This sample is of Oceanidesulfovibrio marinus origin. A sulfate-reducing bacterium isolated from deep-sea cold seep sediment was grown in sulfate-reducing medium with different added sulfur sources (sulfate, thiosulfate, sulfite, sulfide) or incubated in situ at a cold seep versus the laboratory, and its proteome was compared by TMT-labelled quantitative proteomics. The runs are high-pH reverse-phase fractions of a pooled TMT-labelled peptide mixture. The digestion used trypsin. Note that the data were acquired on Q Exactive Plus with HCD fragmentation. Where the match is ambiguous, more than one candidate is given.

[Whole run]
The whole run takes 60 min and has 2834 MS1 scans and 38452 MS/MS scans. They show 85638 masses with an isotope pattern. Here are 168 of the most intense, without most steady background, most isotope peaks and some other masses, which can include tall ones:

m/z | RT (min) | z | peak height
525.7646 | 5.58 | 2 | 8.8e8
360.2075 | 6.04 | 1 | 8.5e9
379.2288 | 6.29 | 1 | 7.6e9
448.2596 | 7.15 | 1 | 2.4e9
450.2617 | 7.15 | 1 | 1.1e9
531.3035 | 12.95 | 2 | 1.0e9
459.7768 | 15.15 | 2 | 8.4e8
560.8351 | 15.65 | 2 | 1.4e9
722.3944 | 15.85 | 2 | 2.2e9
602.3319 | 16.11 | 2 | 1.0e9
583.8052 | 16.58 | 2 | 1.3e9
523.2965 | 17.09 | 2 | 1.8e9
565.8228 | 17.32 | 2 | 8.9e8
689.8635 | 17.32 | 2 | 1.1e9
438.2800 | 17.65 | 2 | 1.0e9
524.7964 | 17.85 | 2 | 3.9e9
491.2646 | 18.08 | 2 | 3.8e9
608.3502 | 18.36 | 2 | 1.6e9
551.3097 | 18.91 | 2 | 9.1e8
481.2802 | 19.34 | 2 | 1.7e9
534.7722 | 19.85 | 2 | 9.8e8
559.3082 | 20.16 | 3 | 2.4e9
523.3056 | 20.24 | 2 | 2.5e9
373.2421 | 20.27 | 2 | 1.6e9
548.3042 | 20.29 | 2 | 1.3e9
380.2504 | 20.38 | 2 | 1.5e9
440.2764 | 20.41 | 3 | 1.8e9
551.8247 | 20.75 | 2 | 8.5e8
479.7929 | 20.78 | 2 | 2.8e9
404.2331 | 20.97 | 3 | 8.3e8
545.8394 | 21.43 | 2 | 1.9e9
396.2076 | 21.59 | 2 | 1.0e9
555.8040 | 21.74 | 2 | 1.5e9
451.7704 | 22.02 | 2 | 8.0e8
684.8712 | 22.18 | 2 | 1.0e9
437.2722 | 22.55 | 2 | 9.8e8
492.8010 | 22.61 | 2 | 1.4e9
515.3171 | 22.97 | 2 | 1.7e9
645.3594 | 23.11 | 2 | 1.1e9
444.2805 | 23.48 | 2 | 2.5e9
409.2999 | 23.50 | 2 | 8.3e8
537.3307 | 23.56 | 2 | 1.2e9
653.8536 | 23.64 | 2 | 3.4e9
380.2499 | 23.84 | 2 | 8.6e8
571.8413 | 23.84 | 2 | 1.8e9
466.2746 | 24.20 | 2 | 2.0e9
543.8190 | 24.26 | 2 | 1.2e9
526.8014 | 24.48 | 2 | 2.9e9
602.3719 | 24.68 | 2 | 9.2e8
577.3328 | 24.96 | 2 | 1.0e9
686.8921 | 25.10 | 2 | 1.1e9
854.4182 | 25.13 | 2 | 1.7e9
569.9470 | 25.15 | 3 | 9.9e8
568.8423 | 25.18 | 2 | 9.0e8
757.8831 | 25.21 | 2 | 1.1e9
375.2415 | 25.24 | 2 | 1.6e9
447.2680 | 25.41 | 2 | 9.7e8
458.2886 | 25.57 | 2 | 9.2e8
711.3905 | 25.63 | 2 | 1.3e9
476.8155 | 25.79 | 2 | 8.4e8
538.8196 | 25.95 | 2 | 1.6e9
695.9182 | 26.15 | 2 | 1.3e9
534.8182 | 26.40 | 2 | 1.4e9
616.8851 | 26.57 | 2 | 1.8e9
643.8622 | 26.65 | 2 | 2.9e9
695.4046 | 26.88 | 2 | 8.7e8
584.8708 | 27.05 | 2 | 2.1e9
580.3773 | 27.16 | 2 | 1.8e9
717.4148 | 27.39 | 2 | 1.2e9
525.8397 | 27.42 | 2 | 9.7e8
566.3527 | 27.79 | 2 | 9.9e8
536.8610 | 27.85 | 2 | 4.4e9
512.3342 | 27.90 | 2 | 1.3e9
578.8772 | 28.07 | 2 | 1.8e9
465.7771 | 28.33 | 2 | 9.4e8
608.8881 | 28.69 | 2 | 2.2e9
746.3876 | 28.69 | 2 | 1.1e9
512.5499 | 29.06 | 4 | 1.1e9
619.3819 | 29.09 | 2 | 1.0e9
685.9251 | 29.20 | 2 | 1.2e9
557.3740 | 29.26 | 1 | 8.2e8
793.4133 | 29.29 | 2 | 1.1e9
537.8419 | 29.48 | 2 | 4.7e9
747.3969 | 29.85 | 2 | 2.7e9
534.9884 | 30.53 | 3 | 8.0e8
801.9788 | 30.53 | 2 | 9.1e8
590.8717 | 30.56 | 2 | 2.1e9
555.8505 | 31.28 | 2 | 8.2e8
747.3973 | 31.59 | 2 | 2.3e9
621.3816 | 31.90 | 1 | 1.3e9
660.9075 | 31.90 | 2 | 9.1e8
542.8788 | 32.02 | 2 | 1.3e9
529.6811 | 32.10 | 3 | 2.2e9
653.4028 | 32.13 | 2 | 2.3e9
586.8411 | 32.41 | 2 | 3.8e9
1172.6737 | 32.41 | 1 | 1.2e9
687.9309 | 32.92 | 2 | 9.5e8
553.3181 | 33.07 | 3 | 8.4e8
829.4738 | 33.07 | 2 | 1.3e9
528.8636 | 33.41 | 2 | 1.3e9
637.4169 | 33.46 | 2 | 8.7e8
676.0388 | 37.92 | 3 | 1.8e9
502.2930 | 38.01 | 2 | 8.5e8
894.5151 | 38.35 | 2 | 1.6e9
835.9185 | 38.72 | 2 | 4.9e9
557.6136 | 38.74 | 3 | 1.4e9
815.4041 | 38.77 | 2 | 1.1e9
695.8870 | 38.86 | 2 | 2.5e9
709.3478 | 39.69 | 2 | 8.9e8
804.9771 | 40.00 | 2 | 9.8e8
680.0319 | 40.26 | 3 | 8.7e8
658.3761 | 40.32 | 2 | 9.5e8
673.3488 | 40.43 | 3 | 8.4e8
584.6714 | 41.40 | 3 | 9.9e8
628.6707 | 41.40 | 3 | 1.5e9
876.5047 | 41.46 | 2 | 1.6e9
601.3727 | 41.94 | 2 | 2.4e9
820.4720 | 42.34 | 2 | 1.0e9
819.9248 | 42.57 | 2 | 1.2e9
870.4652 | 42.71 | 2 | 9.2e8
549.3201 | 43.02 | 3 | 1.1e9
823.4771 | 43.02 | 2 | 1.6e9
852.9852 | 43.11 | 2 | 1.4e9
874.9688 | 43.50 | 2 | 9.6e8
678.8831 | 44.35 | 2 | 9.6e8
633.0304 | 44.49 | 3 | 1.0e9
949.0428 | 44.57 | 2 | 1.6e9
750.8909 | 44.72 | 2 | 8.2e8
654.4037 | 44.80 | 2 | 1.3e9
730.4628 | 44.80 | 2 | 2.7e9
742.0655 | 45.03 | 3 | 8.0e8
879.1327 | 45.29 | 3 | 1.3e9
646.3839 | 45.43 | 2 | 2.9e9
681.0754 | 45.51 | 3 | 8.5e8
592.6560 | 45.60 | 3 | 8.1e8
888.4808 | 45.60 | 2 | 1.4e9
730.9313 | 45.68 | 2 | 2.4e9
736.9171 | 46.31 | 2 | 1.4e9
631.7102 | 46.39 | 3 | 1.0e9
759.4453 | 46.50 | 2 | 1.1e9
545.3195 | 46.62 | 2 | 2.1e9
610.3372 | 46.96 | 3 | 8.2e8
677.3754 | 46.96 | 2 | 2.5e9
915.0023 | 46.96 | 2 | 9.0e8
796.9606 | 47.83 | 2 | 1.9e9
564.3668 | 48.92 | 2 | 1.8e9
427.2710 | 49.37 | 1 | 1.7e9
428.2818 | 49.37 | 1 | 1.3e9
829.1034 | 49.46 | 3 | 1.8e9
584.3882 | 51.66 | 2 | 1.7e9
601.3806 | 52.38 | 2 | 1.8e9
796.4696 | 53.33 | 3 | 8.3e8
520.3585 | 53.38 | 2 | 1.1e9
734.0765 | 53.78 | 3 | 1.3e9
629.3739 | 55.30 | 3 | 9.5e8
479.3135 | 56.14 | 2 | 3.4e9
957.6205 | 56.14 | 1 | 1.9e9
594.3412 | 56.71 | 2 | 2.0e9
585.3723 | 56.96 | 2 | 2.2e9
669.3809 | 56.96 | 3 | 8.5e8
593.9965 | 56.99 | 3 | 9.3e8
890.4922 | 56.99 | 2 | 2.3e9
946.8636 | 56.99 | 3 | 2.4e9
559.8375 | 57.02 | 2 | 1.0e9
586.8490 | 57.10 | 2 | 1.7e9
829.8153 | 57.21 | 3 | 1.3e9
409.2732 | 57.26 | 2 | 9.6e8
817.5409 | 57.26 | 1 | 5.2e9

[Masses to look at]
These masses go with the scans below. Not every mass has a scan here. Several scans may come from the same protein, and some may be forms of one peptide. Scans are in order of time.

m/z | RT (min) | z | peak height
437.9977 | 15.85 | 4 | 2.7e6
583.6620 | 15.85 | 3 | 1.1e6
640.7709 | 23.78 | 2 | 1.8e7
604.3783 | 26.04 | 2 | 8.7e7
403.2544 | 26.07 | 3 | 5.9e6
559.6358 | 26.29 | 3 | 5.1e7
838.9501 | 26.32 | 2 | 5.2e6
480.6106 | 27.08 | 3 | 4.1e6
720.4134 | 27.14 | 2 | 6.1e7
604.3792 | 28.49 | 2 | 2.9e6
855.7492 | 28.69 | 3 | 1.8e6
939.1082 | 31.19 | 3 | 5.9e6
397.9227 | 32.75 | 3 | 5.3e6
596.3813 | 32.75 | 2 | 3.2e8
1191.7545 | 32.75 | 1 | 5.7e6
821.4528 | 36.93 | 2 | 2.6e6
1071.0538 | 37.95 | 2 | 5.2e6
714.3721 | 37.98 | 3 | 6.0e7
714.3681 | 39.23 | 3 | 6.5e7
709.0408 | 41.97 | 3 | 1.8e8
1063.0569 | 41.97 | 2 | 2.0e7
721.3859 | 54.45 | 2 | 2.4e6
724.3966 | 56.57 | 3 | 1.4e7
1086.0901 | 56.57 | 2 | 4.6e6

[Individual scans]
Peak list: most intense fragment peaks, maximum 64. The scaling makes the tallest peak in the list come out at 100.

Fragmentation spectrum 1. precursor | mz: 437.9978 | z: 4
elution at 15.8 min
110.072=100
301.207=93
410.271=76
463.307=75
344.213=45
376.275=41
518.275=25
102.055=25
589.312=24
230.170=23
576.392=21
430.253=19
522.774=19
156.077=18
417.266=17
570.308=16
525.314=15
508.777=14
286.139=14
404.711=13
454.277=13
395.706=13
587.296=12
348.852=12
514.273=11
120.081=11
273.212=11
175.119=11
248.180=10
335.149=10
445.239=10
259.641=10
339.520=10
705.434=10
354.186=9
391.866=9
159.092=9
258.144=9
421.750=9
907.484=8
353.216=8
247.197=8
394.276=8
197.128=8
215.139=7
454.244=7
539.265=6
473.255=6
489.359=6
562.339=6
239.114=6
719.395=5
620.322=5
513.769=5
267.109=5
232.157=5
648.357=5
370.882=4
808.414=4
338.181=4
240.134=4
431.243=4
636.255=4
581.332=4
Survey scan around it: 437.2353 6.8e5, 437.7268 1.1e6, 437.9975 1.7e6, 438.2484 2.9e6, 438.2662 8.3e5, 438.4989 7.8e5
Explained peaks:
102.055,imm(E)
110.072,imm(H)
230.170,whole tag
232.157,y2^2
239.114,int(HT)
267.109,int(EH)
338.181,int(HTV)
344.213,b1
348.852,b7^3
354.186,b4^2
376.275,y1
391.866,b8^3
395.706,b5-18^2
404.711,b5^2
421.750,y5^2
445.239,b6-18^2
454.244,b6^2
463.307,y2
513.769,b7-18^2
522.774,b7^2
570.308,b3
576.392,y3
581.332,y8-18^2
587.296,b8^2
705.434,y4
808.414,b5
907.484,b6
Shortlist: {"[TMT6plex]-NPEHTVHELSK[TMT6plex]": "99%"}
Source protein: 4Fe-4S dicluster domain-containing protein (E8L03_08250, A0ABX6NH36)

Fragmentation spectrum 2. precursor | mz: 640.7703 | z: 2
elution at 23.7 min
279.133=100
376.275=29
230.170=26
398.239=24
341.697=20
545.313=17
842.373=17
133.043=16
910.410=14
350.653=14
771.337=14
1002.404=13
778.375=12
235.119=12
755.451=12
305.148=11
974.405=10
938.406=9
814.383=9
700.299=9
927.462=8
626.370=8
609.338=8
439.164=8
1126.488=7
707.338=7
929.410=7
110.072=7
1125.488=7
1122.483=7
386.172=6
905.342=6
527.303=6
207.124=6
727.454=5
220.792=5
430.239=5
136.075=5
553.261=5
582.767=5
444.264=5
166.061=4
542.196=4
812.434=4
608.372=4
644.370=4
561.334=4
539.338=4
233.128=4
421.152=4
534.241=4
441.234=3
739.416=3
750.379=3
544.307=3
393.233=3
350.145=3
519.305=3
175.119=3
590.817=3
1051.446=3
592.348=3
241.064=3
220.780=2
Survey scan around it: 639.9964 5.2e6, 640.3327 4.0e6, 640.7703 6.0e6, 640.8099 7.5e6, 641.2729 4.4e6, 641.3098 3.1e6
Explained peaks:
133.043,imm(C(cam))
136.075,imm(Y)
230.170,whole tag
279.133,y2
393.233,b1
421.152,y3-18
439.164,y3
553.261,b2
700.299,b3
707.338,b4-64
771.337,b4
778.375,b5-64
814.383,a5
842.373,b5
938.406,b6-64
974.405,a6
1002.404,b6
Shortlist: {"[TMT6plex]-YC[Carbamidomethyl]M[Oxidation]AAC[Carbamidomethyl]PY": "99%"}
Source protein: 4Fe-4S dicluster domain-containing protein (E8L03_08250, A0ABX6NH36)

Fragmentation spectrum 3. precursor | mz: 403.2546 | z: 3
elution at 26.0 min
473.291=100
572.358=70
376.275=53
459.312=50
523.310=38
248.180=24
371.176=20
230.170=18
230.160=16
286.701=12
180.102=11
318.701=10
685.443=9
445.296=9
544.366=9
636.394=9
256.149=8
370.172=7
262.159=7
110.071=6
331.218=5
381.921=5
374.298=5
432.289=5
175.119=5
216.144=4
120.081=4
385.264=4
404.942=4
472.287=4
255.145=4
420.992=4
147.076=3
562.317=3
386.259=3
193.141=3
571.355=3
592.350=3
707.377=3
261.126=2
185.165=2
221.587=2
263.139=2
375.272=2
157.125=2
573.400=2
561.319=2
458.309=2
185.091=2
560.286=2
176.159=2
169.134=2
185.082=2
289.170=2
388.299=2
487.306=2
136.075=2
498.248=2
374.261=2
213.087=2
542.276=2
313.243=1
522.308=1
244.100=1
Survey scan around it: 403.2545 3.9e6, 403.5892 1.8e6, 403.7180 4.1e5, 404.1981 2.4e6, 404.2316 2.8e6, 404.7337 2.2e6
Explained peaks:
230.160,y2-64^2
230.170,whole tag
261.126,int(LM[Oxidation])
262.159,y2^2
286.701,y3-64^2
318.701,y3^2
331.218,b1
374.261,a2
376.275,y1
381.921,parent-64^3
445.296,a3
459.312,y2-64
473.291,b3
523.310,y2
544.366,a4
572.358,b4
636.394,y3
685.443,b5
Shortlist: {"[TMT6plex]-TAAVLM[Oxidation]K[TMT6plex]": "95%"}
Source protein: Alcohol dehydrogenase (DQK91_04400, A0A6P1ZLB7)

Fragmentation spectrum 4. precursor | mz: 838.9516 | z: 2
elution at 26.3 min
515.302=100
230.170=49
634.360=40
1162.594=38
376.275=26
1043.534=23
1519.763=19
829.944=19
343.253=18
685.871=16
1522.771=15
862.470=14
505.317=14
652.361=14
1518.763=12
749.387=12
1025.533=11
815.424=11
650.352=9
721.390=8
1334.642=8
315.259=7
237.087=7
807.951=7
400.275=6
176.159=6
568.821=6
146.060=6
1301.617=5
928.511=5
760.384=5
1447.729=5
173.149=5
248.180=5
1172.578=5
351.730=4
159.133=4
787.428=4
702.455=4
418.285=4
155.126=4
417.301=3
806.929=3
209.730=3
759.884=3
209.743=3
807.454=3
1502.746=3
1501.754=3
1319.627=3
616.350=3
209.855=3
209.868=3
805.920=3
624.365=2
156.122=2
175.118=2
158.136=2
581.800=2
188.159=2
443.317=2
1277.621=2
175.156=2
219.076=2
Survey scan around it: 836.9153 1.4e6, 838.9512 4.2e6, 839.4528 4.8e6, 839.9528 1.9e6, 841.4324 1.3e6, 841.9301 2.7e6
Explained peaks:
230.170,whole tag
315.259,a1
343.253,b1
376.275,y1
400.275,b2
505.317,y2
515.302,b3
581.800,y7^2
616.350,y3-18
624.365,a4
634.360,y3
652.361,b4
749.387,y4
787.428,a5
815.424,b5
829.944,parent-18^2
862.470,y5
928.511,b6
1025.533,y6
1043.534,b7
1162.594,y7
1172.578,b8
1277.621,y8
1301.617,b9
1334.642,y9
Shortlist: {"[TMT6plex]-LGDHYLDEEK[TMT6plex]": "99%"}
Source protein: 4Fe-4S dicluster domain-containing protein (E8L03_08250, A0ABX6NH36)

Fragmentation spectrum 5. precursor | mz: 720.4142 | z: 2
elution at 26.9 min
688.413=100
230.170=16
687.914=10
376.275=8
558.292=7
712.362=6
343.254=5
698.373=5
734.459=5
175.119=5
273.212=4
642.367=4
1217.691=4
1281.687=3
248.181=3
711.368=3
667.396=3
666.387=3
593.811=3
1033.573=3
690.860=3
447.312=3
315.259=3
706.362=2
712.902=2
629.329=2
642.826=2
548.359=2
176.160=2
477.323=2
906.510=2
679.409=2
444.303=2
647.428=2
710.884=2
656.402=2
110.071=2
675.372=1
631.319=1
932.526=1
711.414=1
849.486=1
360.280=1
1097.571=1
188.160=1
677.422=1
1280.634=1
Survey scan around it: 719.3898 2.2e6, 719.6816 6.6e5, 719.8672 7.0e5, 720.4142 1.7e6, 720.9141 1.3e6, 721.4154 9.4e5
Explained peaks:
230.170,whole tag
315.259,a1
343.254,b1
376.275,y1
444.303,b2
447.312,y2
642.367,b4-64
647.428,y4
688.413,parent-64^2
706.362,b4
734.459,y5
849.486,y6
932.526,y7-64
1033.573,y8-64
1097.571,y8
Shortlist: {"[TMT6plex]-LTM[Oxidation]DSSLAK[TMT6plex]": "90%"}
Source protein: Alcohol dehydrogenase (DQK91_04400, A0A6P1ZLB7)

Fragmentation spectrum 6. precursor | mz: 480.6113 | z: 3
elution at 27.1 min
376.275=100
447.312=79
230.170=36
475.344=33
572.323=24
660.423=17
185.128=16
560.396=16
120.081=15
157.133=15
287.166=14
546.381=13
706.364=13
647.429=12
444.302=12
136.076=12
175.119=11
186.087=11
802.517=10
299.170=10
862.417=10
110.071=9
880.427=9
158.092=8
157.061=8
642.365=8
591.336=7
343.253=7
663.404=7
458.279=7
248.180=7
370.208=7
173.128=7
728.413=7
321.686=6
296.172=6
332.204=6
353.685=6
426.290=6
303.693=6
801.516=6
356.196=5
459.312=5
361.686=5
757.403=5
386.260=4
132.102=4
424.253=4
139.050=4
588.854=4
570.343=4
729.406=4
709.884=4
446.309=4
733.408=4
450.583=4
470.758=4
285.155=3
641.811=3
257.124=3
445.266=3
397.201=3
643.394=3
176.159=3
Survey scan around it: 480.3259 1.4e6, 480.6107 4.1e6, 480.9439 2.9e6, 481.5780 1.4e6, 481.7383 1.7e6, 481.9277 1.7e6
The same neutral mass as scan 5, at another charge and at about the same time. The peaks in common include scan 5's b1, b2, b4, y1, y2 and y4.
Explained peaks:
230.170,whole tag
343.253,b1
376.275,y1
426.290,b2-18
444.302,b2
447.312,y2
560.396,y3
591.336,b3
642.365,b4-64
647.429,y4
706.364,b4
862.417,b6-18
880.427,b6
Shortlist: {"[TMT6plex]-LTM[Oxidation]DSSLAK[TMT6plex]": "99%"}
Source protein: Alcohol dehydrogenase (DQK91_04400, A0A6P1ZLB7)

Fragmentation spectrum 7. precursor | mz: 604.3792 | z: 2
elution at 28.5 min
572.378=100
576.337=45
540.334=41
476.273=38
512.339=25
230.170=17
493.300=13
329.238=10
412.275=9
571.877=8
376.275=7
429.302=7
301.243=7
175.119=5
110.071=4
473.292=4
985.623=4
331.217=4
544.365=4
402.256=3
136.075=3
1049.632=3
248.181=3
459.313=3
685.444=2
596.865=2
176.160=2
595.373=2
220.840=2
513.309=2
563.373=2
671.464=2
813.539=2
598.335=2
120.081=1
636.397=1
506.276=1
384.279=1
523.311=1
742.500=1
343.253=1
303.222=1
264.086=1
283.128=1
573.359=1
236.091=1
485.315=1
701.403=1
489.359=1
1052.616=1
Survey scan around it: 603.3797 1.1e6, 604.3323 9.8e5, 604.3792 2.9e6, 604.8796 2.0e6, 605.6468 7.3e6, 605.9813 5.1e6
The same neutral mass as scan 3, in a different charge state, but 2 min later. The peaks in common include that scan's b1, b3, b5, y1, y2 and y3.
Explained peaks:
230.170,whole tag
303.222,a1
331.217,b1
376.275,y1
402.256,b2
459.313,y2-64
473.292,b3
523.311,y2
572.378,parent-64^2
595.373,parent-18^2
636.397,y3
671.464,y4-64
685.444,b5
742.500,y5-64
813.539,y6-64
Shortlist: {"[TMT6plex]-TAAVLM[Oxidation]K[TMT6plex]": "90%"}
Source protein: Alcohol dehydrogenase (DQK91_04400, A0A6P1ZLB7)

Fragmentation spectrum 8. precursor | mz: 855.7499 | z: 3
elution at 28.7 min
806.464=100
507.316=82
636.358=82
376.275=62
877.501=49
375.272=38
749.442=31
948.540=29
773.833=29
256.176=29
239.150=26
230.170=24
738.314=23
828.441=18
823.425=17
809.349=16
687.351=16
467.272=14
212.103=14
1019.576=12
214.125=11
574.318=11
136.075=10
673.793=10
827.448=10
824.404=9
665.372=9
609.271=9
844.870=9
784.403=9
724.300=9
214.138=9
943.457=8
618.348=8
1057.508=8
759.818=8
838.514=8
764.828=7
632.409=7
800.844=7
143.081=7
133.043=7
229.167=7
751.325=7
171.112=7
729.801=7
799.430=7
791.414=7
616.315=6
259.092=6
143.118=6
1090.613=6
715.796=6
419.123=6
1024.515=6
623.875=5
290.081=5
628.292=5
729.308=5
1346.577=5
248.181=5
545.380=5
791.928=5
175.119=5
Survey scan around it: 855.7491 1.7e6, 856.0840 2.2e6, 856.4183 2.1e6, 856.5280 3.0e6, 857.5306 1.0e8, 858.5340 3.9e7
Explained peaks:
133.043,imm(C(cam))
136.075,imm(Y)
143.081,int(AA)
143.118,int(GL-28)
171.112,int(GL)
212.103,int(PN)
230.170,whole tag
239.150,b2-17
256.176,b2
259.092,int(EE)
290.081,int(C[Carbamidomethyl]E)
376.275,y1
419.123,int(C[Carbamidomethyl]EE)
467.272,b4
507.316,y2
609.271,b10^2
618.348,y3-18
636.358,y3
665.372,b6
673.793,b11^2
729.308,b12-18^2
729.801,b12-17^2
738.314,b12^2
749.442,y4
764.828,b13-18^2
773.833,b13^2
800.844,b14-17^2
806.464,y5
809.349,b14^2
828.441,b7
844.870,b15^2
877.501,y6
943.457,b8
948.540,y7
1019.576,y8
1057.508,b9
1090.613,y9
1346.577,b11
Shortlist: {"VRPNPTYDNC[Carbamidomethyl]EEAAAAGLEMK[TMT6plex]": "99%"}
Source protein: Alcohol dehydrogenase (DQK91_04400, A0A6P1ZLB7)

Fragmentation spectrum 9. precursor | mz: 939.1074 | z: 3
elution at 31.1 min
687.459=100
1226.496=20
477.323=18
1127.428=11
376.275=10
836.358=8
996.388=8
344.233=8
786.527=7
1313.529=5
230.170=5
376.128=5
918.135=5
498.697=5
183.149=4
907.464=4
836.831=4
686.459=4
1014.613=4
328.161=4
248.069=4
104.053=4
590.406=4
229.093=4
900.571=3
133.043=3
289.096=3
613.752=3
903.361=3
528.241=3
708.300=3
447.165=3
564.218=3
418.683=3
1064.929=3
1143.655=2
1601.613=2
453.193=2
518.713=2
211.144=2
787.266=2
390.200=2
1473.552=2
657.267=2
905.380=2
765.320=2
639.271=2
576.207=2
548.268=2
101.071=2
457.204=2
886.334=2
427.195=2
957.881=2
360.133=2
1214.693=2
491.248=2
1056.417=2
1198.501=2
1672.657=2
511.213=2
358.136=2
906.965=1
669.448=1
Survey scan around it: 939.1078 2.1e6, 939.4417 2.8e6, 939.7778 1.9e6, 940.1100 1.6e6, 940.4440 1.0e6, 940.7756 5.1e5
Explained peaks:
101.071,imm(Q)
104.053,imm(M)
133.043,imm(C(cam))
183.149,int(PI-28)
211.144,int(PI)
229.093,int(NN)
230.170,whole tag
248.069,int(SC[Carbamidomethyl])
289.096,int(C[Carbamidomethyl]Q)
328.161,int(NNV)
344.233,y4^2
358.136,int(ENN)
360.133,int(C[Carbamidomethyl]QA)
376.128,int(SC[Carbamidomethyl]Q)
376.275,y1
390.200,b1
447.165,int(SC[Carbamidomethyl]QA)
457.204,int(ENNV)
477.323,y2
491.248,b2
548.268,b3
590.406,y3
669.448,y4-18
687.459,y4
708.300,b4
765.320,b5
786.527,y5
836.358,b6
900.571,y6
996.388,b7
1014.613,y7
1127.428,b8
1143.655,y8
1198.501,a9
1214.693,y9
1226.496,b9
1313.529,b10
1473.552,b11
1601.613,b12
1672.657,b13
Shortlist: {"[TMT6plex]-C[Carbamidomethyl]TGC[Carbamidomethyl]GAC[Carbamidomethyl]MVSC[Carbamidomethyl]QAENNVPITK[TMT6plex]": "99%"}
Source protein: 4Fe-4S dicluster domain-containing protein (E8L03_08250, A0ABX6NH36)

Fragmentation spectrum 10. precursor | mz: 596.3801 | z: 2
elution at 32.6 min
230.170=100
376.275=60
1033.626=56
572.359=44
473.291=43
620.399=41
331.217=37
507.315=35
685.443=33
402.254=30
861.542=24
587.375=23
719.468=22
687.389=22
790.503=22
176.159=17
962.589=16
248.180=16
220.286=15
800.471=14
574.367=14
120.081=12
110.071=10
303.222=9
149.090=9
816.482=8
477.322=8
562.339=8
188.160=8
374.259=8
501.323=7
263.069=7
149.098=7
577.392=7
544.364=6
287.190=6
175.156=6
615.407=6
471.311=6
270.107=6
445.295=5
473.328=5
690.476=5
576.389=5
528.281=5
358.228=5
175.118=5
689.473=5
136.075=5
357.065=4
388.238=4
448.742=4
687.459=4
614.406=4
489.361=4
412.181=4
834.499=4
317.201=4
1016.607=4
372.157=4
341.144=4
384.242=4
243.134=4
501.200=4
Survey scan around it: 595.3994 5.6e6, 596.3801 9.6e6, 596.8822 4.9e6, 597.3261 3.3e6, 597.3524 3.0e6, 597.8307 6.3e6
Compared with scan 3, the neutral mass is about 16.00 Da lighter. Shared peaks include scan 3's b1, b3, b4, b5 and y1. Moved by the same mass: scan 3's y2 to 507.315, y3 to 620.399.
Explained peaks:
230.170,whole tag
303.222,a1
331.217,b1
374.259,a2
376.275,y1
384.242,b2-18
402.254,b2
445.295,a3
473.291,b3
507.315,y2
544.364,a4
572.359,b4
587.375,parent-18^2
620.399,y3
685.443,b5
719.468,y4
790.503,y5
816.482,b6
861.542,y6
Shortlist: {"[TMT6plex]-TAAVLMK[TMT6plex]": "99%"}
Source protein: Alcohol dehydrogenase (DQK91_04400, A0A6P1ZLB7)
Probably mixed in: [TMT6plex]-SALIVTK[TMT6plex] (2+, m/z 595.40): b2 388.238, y2 477.322, b3 501.323, y3 576.389, b4 614.406, y4 689.473

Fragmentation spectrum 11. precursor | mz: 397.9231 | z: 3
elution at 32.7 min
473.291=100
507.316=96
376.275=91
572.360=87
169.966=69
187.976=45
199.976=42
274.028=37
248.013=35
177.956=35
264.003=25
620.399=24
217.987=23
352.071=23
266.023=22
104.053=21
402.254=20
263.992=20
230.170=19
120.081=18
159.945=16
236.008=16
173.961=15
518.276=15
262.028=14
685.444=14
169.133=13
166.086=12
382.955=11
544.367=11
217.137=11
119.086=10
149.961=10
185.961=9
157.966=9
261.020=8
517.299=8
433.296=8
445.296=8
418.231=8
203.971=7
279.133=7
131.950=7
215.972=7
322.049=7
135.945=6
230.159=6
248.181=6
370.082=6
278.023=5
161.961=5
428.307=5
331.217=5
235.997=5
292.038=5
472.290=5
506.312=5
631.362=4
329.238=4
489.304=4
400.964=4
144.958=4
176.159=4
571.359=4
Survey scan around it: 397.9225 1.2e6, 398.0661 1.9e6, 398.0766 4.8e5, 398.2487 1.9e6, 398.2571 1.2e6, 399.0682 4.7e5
Same neutral mass as scan 10, in a different charge state and at about the same time. The peaks in common include that scan's b1, b2, b3, b4, b5, y1, y2 and y3.
Explained peaks:
104.053,imm(M)
230.170,whole tag
331.217,b1
376.275,y1
402.254,b2
445.296,a3
473.291,b3
489.304,y2-18
507.316,y2
544.367,a4
572.360,b4
620.399,y3
685.444,b5
Shortlist: {"[TMT6plex]-TAAVLMK[TMT6plex]": "99%"}
Source protein: Alcohol dehydrogenase (DQK91_04400, A0A6P1ZLB7)

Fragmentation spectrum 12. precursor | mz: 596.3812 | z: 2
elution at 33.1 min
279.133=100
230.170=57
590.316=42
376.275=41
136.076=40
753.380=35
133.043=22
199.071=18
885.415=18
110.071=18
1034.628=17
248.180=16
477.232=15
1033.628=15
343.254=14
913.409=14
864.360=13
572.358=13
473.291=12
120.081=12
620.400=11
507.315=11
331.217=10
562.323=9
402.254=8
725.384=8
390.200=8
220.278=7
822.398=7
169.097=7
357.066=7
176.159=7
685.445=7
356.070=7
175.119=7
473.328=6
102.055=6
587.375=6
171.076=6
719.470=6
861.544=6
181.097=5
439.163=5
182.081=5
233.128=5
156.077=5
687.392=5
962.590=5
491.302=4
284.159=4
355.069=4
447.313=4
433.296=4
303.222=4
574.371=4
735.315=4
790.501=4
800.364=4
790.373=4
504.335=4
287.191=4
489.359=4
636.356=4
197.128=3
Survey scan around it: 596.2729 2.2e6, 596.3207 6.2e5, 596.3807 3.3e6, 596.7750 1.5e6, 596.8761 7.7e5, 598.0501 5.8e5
The same neutral mass as scan 11, at another charge and at about the same time. Recurring here: scan 11's b1, b2, b3, b4, b5, y1, y2 and y3.
Explained peaks:
230.170,whole tag
303.222,a1
331.217,b1
376.275,y1
402.254,b2
473.291,b3
507.315,y2
572.358,b4
587.375,parent-18^2
620.400,y3
685.445,b5
719.470,y4
790.501,y5
861.544,y6
Shortlist: {"[TMT6plex]-TAAVLMK[TMT6plex]": "99%"}
Source protein: Alcohol dehydrogenase (DQK91_04400, A0A6P1ZLB7)

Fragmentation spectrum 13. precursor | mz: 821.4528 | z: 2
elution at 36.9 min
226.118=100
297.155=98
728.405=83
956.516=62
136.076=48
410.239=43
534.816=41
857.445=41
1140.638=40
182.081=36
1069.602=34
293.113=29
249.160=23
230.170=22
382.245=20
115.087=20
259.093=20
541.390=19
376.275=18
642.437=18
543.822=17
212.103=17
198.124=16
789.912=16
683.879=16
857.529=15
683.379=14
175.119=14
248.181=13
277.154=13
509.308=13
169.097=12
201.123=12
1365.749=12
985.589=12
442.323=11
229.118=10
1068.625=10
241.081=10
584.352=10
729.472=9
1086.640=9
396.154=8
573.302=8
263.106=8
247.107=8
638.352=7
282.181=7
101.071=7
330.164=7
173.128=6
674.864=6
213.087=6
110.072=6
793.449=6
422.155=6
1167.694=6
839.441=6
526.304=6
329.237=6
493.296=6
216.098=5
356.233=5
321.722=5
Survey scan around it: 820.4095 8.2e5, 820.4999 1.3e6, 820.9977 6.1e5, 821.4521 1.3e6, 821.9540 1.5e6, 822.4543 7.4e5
Explained peaks:
101.071,imm(Q)
136.076,imm(Y)
175.119,y1
249.160,a2
277.154,b2
297.155,int(PQA)
410.239,int(LPQA)
509.308,int(PQAIV)
573.302,b5
638.352,int(PQAIVE)
674.864,y13-17^2
683.379,y13^2
683.879,y13^2 isotope
728.405,y7
839.441,y8-18
857.445,y8
956.516,y9
1069.602,y10
1140.638,y11
1365.749,y13
Shortlist: {"YLPQAIVEPGNLTAR": "99%"}
Source protein: Alcohol dehydrogenase (DQK91_04400, A0A6P1ZLB7)

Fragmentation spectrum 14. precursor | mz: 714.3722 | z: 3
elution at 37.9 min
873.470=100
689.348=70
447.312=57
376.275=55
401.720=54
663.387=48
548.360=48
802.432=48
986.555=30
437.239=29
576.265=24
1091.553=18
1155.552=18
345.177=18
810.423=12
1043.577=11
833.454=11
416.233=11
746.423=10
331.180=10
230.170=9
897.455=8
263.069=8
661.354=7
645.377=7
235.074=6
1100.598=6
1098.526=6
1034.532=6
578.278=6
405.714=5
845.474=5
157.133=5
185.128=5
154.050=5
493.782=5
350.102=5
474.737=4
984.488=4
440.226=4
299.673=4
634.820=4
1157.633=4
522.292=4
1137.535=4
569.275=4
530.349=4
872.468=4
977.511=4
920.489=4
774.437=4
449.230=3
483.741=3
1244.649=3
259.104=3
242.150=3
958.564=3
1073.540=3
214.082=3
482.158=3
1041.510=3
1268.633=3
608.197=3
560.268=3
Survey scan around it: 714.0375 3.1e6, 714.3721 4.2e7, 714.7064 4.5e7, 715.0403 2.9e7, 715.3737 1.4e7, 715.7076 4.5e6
Explained peaks:
157.133,int(LA-28)
185.128,int(LA)
230.170,whole tag
235.074,int(SM[Oxidation])
242.150,int(AIG)
259.104,int(GGGS)
263.069,int(M[Oxidation]D)
350.102,int(SM[Oxidation]D)
376.275,y1
405.714,y5^2
416.233,b2
440.226,y6-18^2
447.312,y2
449.230,y6^2
483.741,y7-18^2
530.349,y3-18
548.360,y3
569.275,y10-18^2
576.265,b3
578.278,y10^2
634.820,y11^2
645.377,y4-18
661.354,a4
663.387,y4
689.348,b4
746.423,y5-64
774.437,a5
802.432,b5
810.423,y5
833.454,y6-64
845.474,a6
873.470,b6
897.455,y6
920.489,y7-64
958.564,a7
977.511,y8-64
984.488,y7
986.555,b7
1034.532,y9-64
1041.510,y8
1043.577,b8
1091.553,y10-64
1098.526,y9
1100.598,b9
1137.535,y10-18
1155.552,y10
1244.649,b11
1268.633,y11
Shortlist: {"[TMT6plex]-ADC[Carbamidomethyl]ILAIGGGSSM[Oxidation]DTAK[TMT6plex]": "99%"}
Source protein: Alcohol dehydrogenase (DQK91_04400, A0A6P1ZLB7)

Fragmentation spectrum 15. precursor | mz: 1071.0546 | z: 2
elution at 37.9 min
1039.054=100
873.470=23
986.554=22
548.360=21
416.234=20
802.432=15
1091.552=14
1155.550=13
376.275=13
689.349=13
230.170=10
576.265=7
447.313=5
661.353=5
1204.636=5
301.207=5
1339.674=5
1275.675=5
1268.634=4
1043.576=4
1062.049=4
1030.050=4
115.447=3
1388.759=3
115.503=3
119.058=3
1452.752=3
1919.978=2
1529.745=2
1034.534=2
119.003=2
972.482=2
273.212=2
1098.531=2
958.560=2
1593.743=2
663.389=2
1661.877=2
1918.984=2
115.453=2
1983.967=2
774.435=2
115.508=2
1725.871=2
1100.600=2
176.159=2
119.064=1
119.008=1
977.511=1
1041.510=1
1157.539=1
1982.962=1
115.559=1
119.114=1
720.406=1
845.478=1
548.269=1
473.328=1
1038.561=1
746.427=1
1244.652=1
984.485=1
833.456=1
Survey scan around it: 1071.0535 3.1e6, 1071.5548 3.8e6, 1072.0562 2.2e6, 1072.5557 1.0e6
The same neutral mass as scan 14, at another charge and at about the same time. The peaks in common include that scan's y2, y3, y4, y7, y8, y9, y10 and y11.
Explained peaks:
230.170,whole tag
273.212,a1
301.207,b1
376.275,y1
416.234,b2
447.313,y2
548.269,a3
548.360,y3
576.265,b3
661.353,a4
663.389,y4
689.349,b4
746.427,y5-64
774.435,a5
802.432,b5
833.456,y6-64
845.478,a6
873.470,b6
958.560,a7
977.511,y8-64
984.485,y7
986.554,b7
1034.534,y9-64
1039.054,parent-64^2
1041.510,y8
1043.576,b8
1062.049,parent-18^2
1091.552,y10-64
1098.531,y9
1100.600,b9
1155.550,y10
1204.636,y11-64
1244.652,b11
1268.634,y11
1275.675,y12-64
1339.674,y12
1388.759,y13-64
1452.752,y13
1529.745,b14-64
1593.743,b14
1661.877,y15-64
1725.871,y15
Shortlist: {"[TMT6plex]-ADC[Carbamidomethyl]ILAIGGGSSM[Oxidation]DTAK[TMT6plex]": "99%"}
Source protein: Alcohol dehydrogenase (DQK91_04400, A0A6P1ZLB7)

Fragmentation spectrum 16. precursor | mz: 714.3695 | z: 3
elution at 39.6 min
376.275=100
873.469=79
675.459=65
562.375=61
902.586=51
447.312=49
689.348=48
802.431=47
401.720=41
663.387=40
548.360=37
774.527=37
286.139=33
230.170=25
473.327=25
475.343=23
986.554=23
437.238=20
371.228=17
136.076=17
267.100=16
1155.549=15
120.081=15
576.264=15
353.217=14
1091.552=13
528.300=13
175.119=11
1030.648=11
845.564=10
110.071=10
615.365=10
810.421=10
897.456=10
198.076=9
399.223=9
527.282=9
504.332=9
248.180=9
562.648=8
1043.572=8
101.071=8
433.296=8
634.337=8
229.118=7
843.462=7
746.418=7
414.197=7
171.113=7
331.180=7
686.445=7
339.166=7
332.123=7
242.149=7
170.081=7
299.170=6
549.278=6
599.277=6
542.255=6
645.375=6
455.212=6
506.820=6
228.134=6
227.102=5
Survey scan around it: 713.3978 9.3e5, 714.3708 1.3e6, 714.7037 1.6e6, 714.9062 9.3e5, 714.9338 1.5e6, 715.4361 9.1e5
Same neutral mass as scan 15, in a different charge state, but 2 min later. Shared peaks include scan 15's b6, b7, b8, y1, y2, y3, y4 and y10.
Explained peaks:
228.134,int(IGG)
230.170,whole tag
242.149,int(AIG)
299.170,int(AIGG)
376.275,y1
447.312,y2
548.360,y3
576.264,b3
645.375,y4-18
663.387,y4
689.348,b4
746.418,y5-64
802.431,b5
810.421,y5
873.469,b6
897.456,y6
986.554,b7
1043.572,b8
1091.552,y10-64
1155.549,y10
Shortlist: {"[TMT6plex]-ADC[Carbamidomethyl]ILAIGGGSSM[Oxidation]DTAK[TMT6plex]": "99%"}
Source protein: Alcohol dehydrogenase (DQK91_04400, A0A6P1ZLB7)

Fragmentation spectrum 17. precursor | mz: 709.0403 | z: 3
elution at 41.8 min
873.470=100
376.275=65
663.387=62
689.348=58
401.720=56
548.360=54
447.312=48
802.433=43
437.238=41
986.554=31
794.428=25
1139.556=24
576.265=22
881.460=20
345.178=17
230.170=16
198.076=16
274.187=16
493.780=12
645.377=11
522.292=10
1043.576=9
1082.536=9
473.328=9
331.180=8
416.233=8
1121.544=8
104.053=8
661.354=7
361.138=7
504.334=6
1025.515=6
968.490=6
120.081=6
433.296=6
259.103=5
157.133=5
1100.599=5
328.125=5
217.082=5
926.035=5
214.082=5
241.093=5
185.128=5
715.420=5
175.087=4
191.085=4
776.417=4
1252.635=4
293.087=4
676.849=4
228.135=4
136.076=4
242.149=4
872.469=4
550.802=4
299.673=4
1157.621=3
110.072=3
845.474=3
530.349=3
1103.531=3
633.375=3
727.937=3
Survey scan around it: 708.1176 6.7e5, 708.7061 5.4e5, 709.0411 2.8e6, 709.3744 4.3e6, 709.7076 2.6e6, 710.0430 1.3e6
Against scan 16, the neutral mass is about 15.99 Da lighter. The peaks in common include scan 16's b5, b6, b7, b8, y1, y2, y3 and y4. Moved by the same mass: that scan's y5 to 794.428, y6 to 881.460, y10 to 1139.556.
Explained peaks:
104.053,imm(M)
157.133,int(LA-28)
185.128,int(LA)
217.082,int(DT)
228.135,int(IGG)
230.170,whole tag
242.149,int(AIG)
259.103,int(GGGS)
376.275,y1
416.233,b2
447.312,y2
530.349,y3-18
548.360,y3
576.265,b3
645.377,y4-18
661.354,a4
663.387,y4
689.348,b4
776.417,y5-18
794.428,y5
802.433,b5
845.474,a6
873.470,b6
881.460,y6
968.490,y7
986.554,b7
1025.515,y8
1043.576,b8
1082.536,y9
1100.599,b9
1121.544,y10-18
1139.556,y10
1157.621,b10
1252.635,y11
Shortlist: {"[TMT6plex]-ADC[Carbamidomethyl]ILAIGGGSSMDTAK[TMT6plex]": "99%"}
Source protein: Alcohol dehydrogenase (DQK91_04400, A0A6P1ZLB7)

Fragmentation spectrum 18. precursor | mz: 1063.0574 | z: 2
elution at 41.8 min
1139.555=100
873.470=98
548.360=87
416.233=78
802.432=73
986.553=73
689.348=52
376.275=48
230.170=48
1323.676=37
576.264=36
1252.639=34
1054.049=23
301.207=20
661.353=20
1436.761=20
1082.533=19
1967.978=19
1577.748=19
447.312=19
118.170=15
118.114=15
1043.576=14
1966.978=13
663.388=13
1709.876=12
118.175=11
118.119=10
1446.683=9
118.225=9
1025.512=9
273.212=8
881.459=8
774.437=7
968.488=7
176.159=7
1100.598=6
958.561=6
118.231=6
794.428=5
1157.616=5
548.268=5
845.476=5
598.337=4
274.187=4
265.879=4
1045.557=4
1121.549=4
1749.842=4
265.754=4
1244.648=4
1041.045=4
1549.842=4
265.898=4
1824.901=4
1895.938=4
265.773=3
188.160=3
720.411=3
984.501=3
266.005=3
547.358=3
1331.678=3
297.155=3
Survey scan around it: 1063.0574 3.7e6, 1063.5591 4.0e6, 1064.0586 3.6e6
The same neutral mass as scan 17, in a different charge state and at about the same time. Shared peaks include that scan's y4, y5, y6, y7, y8, y9, y10 and y11.
Explained peaks:
230.170,whole tag
273.212,a1
301.207,b1
376.275,y1
416.233,b2
447.312,y2
548.268,a3
548.360,y3
576.264,b3
661.353,a4
663.388,y4
689.348,b4
774.437,a5
794.428,y5
802.432,b5
845.476,a6
873.470,b6
881.459,y6
958.561,a7
968.488,y7
986.553,b7
1025.512,y8
1043.576,b8
1054.049,parent-18^2
1082.533,y9
1100.598,b9
1121.549,y10-18
1139.555,y10
1157.616,b10
1244.648,b11
1252.639,y11
1323.676,y12
1331.678,b12
1436.761,y13
1549.842,y14
1577.748,b14
1709.876,y15
1749.842,b16
1824.901,y16
Shortlist: {"[TMT6plex]-ADC[Carbamidomethyl]ILAIGGGSSMDTAK[TMT6plex]": "99%"}
Source protein: Alcohol dehydrogenase (DQK91_04400, A0A6P1ZLB7)

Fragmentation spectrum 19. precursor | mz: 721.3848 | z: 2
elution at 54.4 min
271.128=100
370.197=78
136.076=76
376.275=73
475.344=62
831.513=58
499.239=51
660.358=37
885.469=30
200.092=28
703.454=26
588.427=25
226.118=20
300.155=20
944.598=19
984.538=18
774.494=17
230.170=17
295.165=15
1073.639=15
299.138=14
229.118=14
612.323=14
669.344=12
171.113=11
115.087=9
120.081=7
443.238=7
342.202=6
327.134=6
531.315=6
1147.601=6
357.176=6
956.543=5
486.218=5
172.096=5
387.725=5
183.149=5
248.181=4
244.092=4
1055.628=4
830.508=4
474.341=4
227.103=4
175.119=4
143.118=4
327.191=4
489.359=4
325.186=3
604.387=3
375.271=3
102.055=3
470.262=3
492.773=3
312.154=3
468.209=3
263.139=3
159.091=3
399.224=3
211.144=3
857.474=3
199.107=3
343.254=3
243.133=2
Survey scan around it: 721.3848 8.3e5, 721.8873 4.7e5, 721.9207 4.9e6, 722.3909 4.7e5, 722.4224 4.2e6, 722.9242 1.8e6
Explained peaks:
102.055,imm(E)
136.076,imm(Y)
230.170,whole tag
295.165,y2
343.254,b1
531.315,b3
660.358,b4
857.474,a6
885.469,b6
956.543,a7
984.538,b7
1147.601,b8
Shortlist: {"[TMT6plex]-LGMEPQVYYL": "80%", "something else": "20%"}
Source protein: 4Fe-4S dicluster domain-containing protein (E8L03_08250, A0ABX6NH36), if the peptide is right

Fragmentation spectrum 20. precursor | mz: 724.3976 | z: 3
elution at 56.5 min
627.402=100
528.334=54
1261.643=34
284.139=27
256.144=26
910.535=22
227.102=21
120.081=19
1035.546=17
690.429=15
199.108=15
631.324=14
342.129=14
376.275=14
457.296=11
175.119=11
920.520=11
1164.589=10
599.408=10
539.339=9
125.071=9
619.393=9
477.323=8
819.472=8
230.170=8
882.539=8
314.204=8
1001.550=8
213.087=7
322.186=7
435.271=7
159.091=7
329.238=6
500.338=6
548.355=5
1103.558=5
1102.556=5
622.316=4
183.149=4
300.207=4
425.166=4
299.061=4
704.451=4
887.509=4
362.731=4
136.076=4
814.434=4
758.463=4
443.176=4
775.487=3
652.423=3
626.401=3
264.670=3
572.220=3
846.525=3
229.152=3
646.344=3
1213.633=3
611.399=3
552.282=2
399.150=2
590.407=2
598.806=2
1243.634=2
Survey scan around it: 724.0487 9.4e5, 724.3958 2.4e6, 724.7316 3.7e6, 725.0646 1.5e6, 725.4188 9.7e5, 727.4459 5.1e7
Explained peaks:
120.081,imm(F)
159.091,imm(W)
175.119,y1
199.108,int(PE-28)
227.102,int(PE)
230.170,whole tag
256.144,int(PW-28)
284.139,int(PW)
322.186,y2
329.238,b1
342.129,int(PED)
435.271,y3
443.176,int(PEDT)
457.296,b2
500.338,a3
528.334,b3
548.355,y4
572.220,int(PEDTE)
599.408,a4
619.393,y5
622.316,y11-18^2
627.402,b4
631.324,y11^2
690.429,y6
819.472,y7
882.539,a6
910.535,b6
920.520,y8
1035.546,y9
1164.589,y10
1243.634,y11-18
1261.643,y11
Shortlist: {"[TMT6plex]-VQAVPWPEDTEAALLFR": "99%"}
Source protein: FAD-binding protein (DQK91_00165, A0A6P1ZKQ7)

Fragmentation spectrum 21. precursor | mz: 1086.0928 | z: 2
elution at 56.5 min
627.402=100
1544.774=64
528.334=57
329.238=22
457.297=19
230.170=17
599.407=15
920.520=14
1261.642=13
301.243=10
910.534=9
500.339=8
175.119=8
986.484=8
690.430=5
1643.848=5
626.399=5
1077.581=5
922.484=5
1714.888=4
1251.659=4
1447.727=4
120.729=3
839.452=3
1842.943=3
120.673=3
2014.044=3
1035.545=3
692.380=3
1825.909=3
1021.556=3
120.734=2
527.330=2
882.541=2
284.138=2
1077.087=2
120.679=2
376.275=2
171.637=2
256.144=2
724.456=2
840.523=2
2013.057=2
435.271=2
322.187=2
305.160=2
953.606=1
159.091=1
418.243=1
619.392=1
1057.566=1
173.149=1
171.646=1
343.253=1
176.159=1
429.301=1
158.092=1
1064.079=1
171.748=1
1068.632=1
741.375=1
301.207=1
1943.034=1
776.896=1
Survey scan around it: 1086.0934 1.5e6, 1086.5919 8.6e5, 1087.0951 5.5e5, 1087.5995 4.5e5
Same neutral mass as scan 20, in a different charge state and at about the same time. The peaks in common include scan 20's y1, y2, y3, y5, y6, y8, y9 and y11.
Explained peaks:
158.092,y1-17
159.091,imm(W)
175.119,y1
230.170,whole tag
256.144,int(PW-28)
284.138,int(PW)
301.243,a1
305.160,y2-17
322.187,y2
329.238,b1
418.243,y3-17
429.301,a2
435.271,y3
457.297,b2
500.339,a3
528.334,b3
599.407,a4
619.392,y5
627.402,b4
690.430,y6
724.456,b5
882.541,a6
910.534,b6
920.520,y8
1035.545,y9
1077.087,parent-18^2
1077.581,parent-17^2
1251.659,b9
1261.642,y11
1447.727,y12
1544.774,y13
1643.848,y14
1714.888,y15
1825.909,y16-17
1842.943,y16
Shortlist: {"[TMT6plex]-VQAVPWPEDTEAALLFR": "99%"}
Source protein: FAD-binding protein (DQK91_00165, A0A6P1ZKQ7)

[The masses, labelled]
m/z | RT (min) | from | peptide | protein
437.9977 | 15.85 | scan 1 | [TMT6plex]-NPEHTVHELSK[TMT6plex] | 4Fe-4S dicluster domain-containing protein (A0ABX6NH36)
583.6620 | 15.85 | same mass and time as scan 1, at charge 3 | [TMT6plex]-NPEHTVHELSK[TMT6plex] | 4Fe-4S dicluster domain-containing protein (A0ABX6NH36)
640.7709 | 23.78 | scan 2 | [TMT6plex]-YC[Carbamidomethyl]M[Oxidation]AAC[Carbamidomethyl]PY | 4Fe-4S dicluster domain-containing protein (A0ABX6NH36)
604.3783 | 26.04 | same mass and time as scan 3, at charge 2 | [TMT6plex]-TAAVLM[Oxidation]K[TMT6plex] | Alcohol dehydrogenase (A0A6P1ZLB7)
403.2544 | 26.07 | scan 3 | [TMT6plex]-TAAVLM[Oxidation]K[TMT6plex] | Alcohol dehydrogenase (A0A6P1ZLB7)
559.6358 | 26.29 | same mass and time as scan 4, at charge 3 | [TMT6plex]-LGDHYLDEEK[TMT6plex] | 4Fe-4S dicluster domain-containing protein (A0ABX6NH36)
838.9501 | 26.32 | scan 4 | [TMT6plex]-LGDHYLDEEK[TMT6plex] | 4Fe-4S dicluster domain-containing protein (A0ABX6NH36)
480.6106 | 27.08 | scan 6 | [TMT6plex]-LTM[Oxidation]DSSLAK[TMT6plex] | Alcohol dehydrogenase (A0A6P1ZLB7)
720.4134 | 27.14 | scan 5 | [TMT6plex]-LTM[Oxidation]DSSLAK[TMT6plex] | Alcohol dehydrogenase (A0A6P1ZLB7)
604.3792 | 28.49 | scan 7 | [TMT6plex]-TAAVLM[Oxidation]K[TMT6plex] | Alcohol dehydrogenase (A0A6P1ZLB7)
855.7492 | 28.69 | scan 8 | VRPNPTYDNC[Carbamidomethyl]EEAAAAGLEMK[TMT6plex] | Alcohol dehydrogenase (A0A6P1ZLB7)
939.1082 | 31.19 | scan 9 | [TMT6plex]-C[Carbamidomethyl]TGC[Carbamidomethyl]GAC[Carbamidomethyl]MVSC[Carbamidomethyl]QAENNVPITK[TMT6plex] | 4Fe-4S dicluster domain-containing protein (A0ABX6NH36)
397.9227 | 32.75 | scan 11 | [TMT6plex]-TAAVLMK[TMT6plex] | Alcohol dehydrogenase (A0A6P1ZLB7)
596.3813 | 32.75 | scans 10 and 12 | [TMT6plex]-TAAVLMK[TMT6plex] | Alcohol dehydrogenase (A0A6P1ZLB7)
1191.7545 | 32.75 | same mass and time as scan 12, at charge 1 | [TMT6plex]-TAAVLMK[TMT6plex] | Alcohol dehydrogenase (A0A6P1ZLB7)
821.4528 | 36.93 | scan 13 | YLPQAIVEPGNLTAR | Alcohol dehydrogenase (A0A6P1ZLB7)
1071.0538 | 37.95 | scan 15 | [TMT6plex]-ADC[Carbamidomethyl]ILAIGGGSSM[Oxidation]DTAK[TMT6plex] | Alcohol dehydrogenase (A0A6P1ZLB7)
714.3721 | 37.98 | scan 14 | [TMT6plex]-ADC[Carbamidomethyl]ILAIGGGSSM[Oxidation]DTAK[TMT6plex] | Alcohol dehydrogenase (A0A6P1ZLB7)
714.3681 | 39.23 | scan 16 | [TMT6plex]-ADC[Carbamidomethyl]ILAIGGGSSM[Oxidation]DTAK[TMT6plex] | Alcohol dehydrogenase (A0A6P1ZLB7)
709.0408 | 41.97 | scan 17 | [TMT6plex]-ADC[Carbamidomethyl]ILAIGGGSSMDTAK[TMT6plex] | Alcohol dehydrogenase (A0A6P1ZLB7)
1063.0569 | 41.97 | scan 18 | [TMT6plex]-ADC[Carbamidomethyl]ILAIGGGSSMDTAK[TMT6plex] | Alcohol dehydrogenase (A0A6P1ZLB7)
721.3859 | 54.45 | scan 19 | [TMT6plex]-LGMEPQVYYL (uncertain) | 4Fe-4S dicluster domain-containing protein (A0ABX6NH36), if the peptide is right
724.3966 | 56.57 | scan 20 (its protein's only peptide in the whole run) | [TMT6plex]-VQAVPWPEDTEAALLFR | FAD-binding protein (A0A6P1ZKQ7) (rests on one peptide)
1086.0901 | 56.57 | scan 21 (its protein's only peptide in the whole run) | [TMT6plex]-VQAVPWPEDTEAALLFR | FAD-binding protein (A0A6P1ZKQ7) (rests on one peptide)

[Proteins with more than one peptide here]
- Scans 1, 2, 4 and 9: 4 peptides of 4Fe-4S dicluster domain-containing protein (E8L03_08250, A0ABX6NH36). These scans cover residues 20-40, 113-120, 204-214 and 243-252 of its 265 residues. Scan 19 may belong here too.
- Scans 3, 5, 6, 7, 8, 10, 11, 12, 13, 14, 15, 16, 17 and 18: 5 peptides of Alcohol dehydrogenase (DQK91_04400, A0A6P1ZLB7). These scans cover residues 83-127, 241-255 and 369-377 of its 400 residues.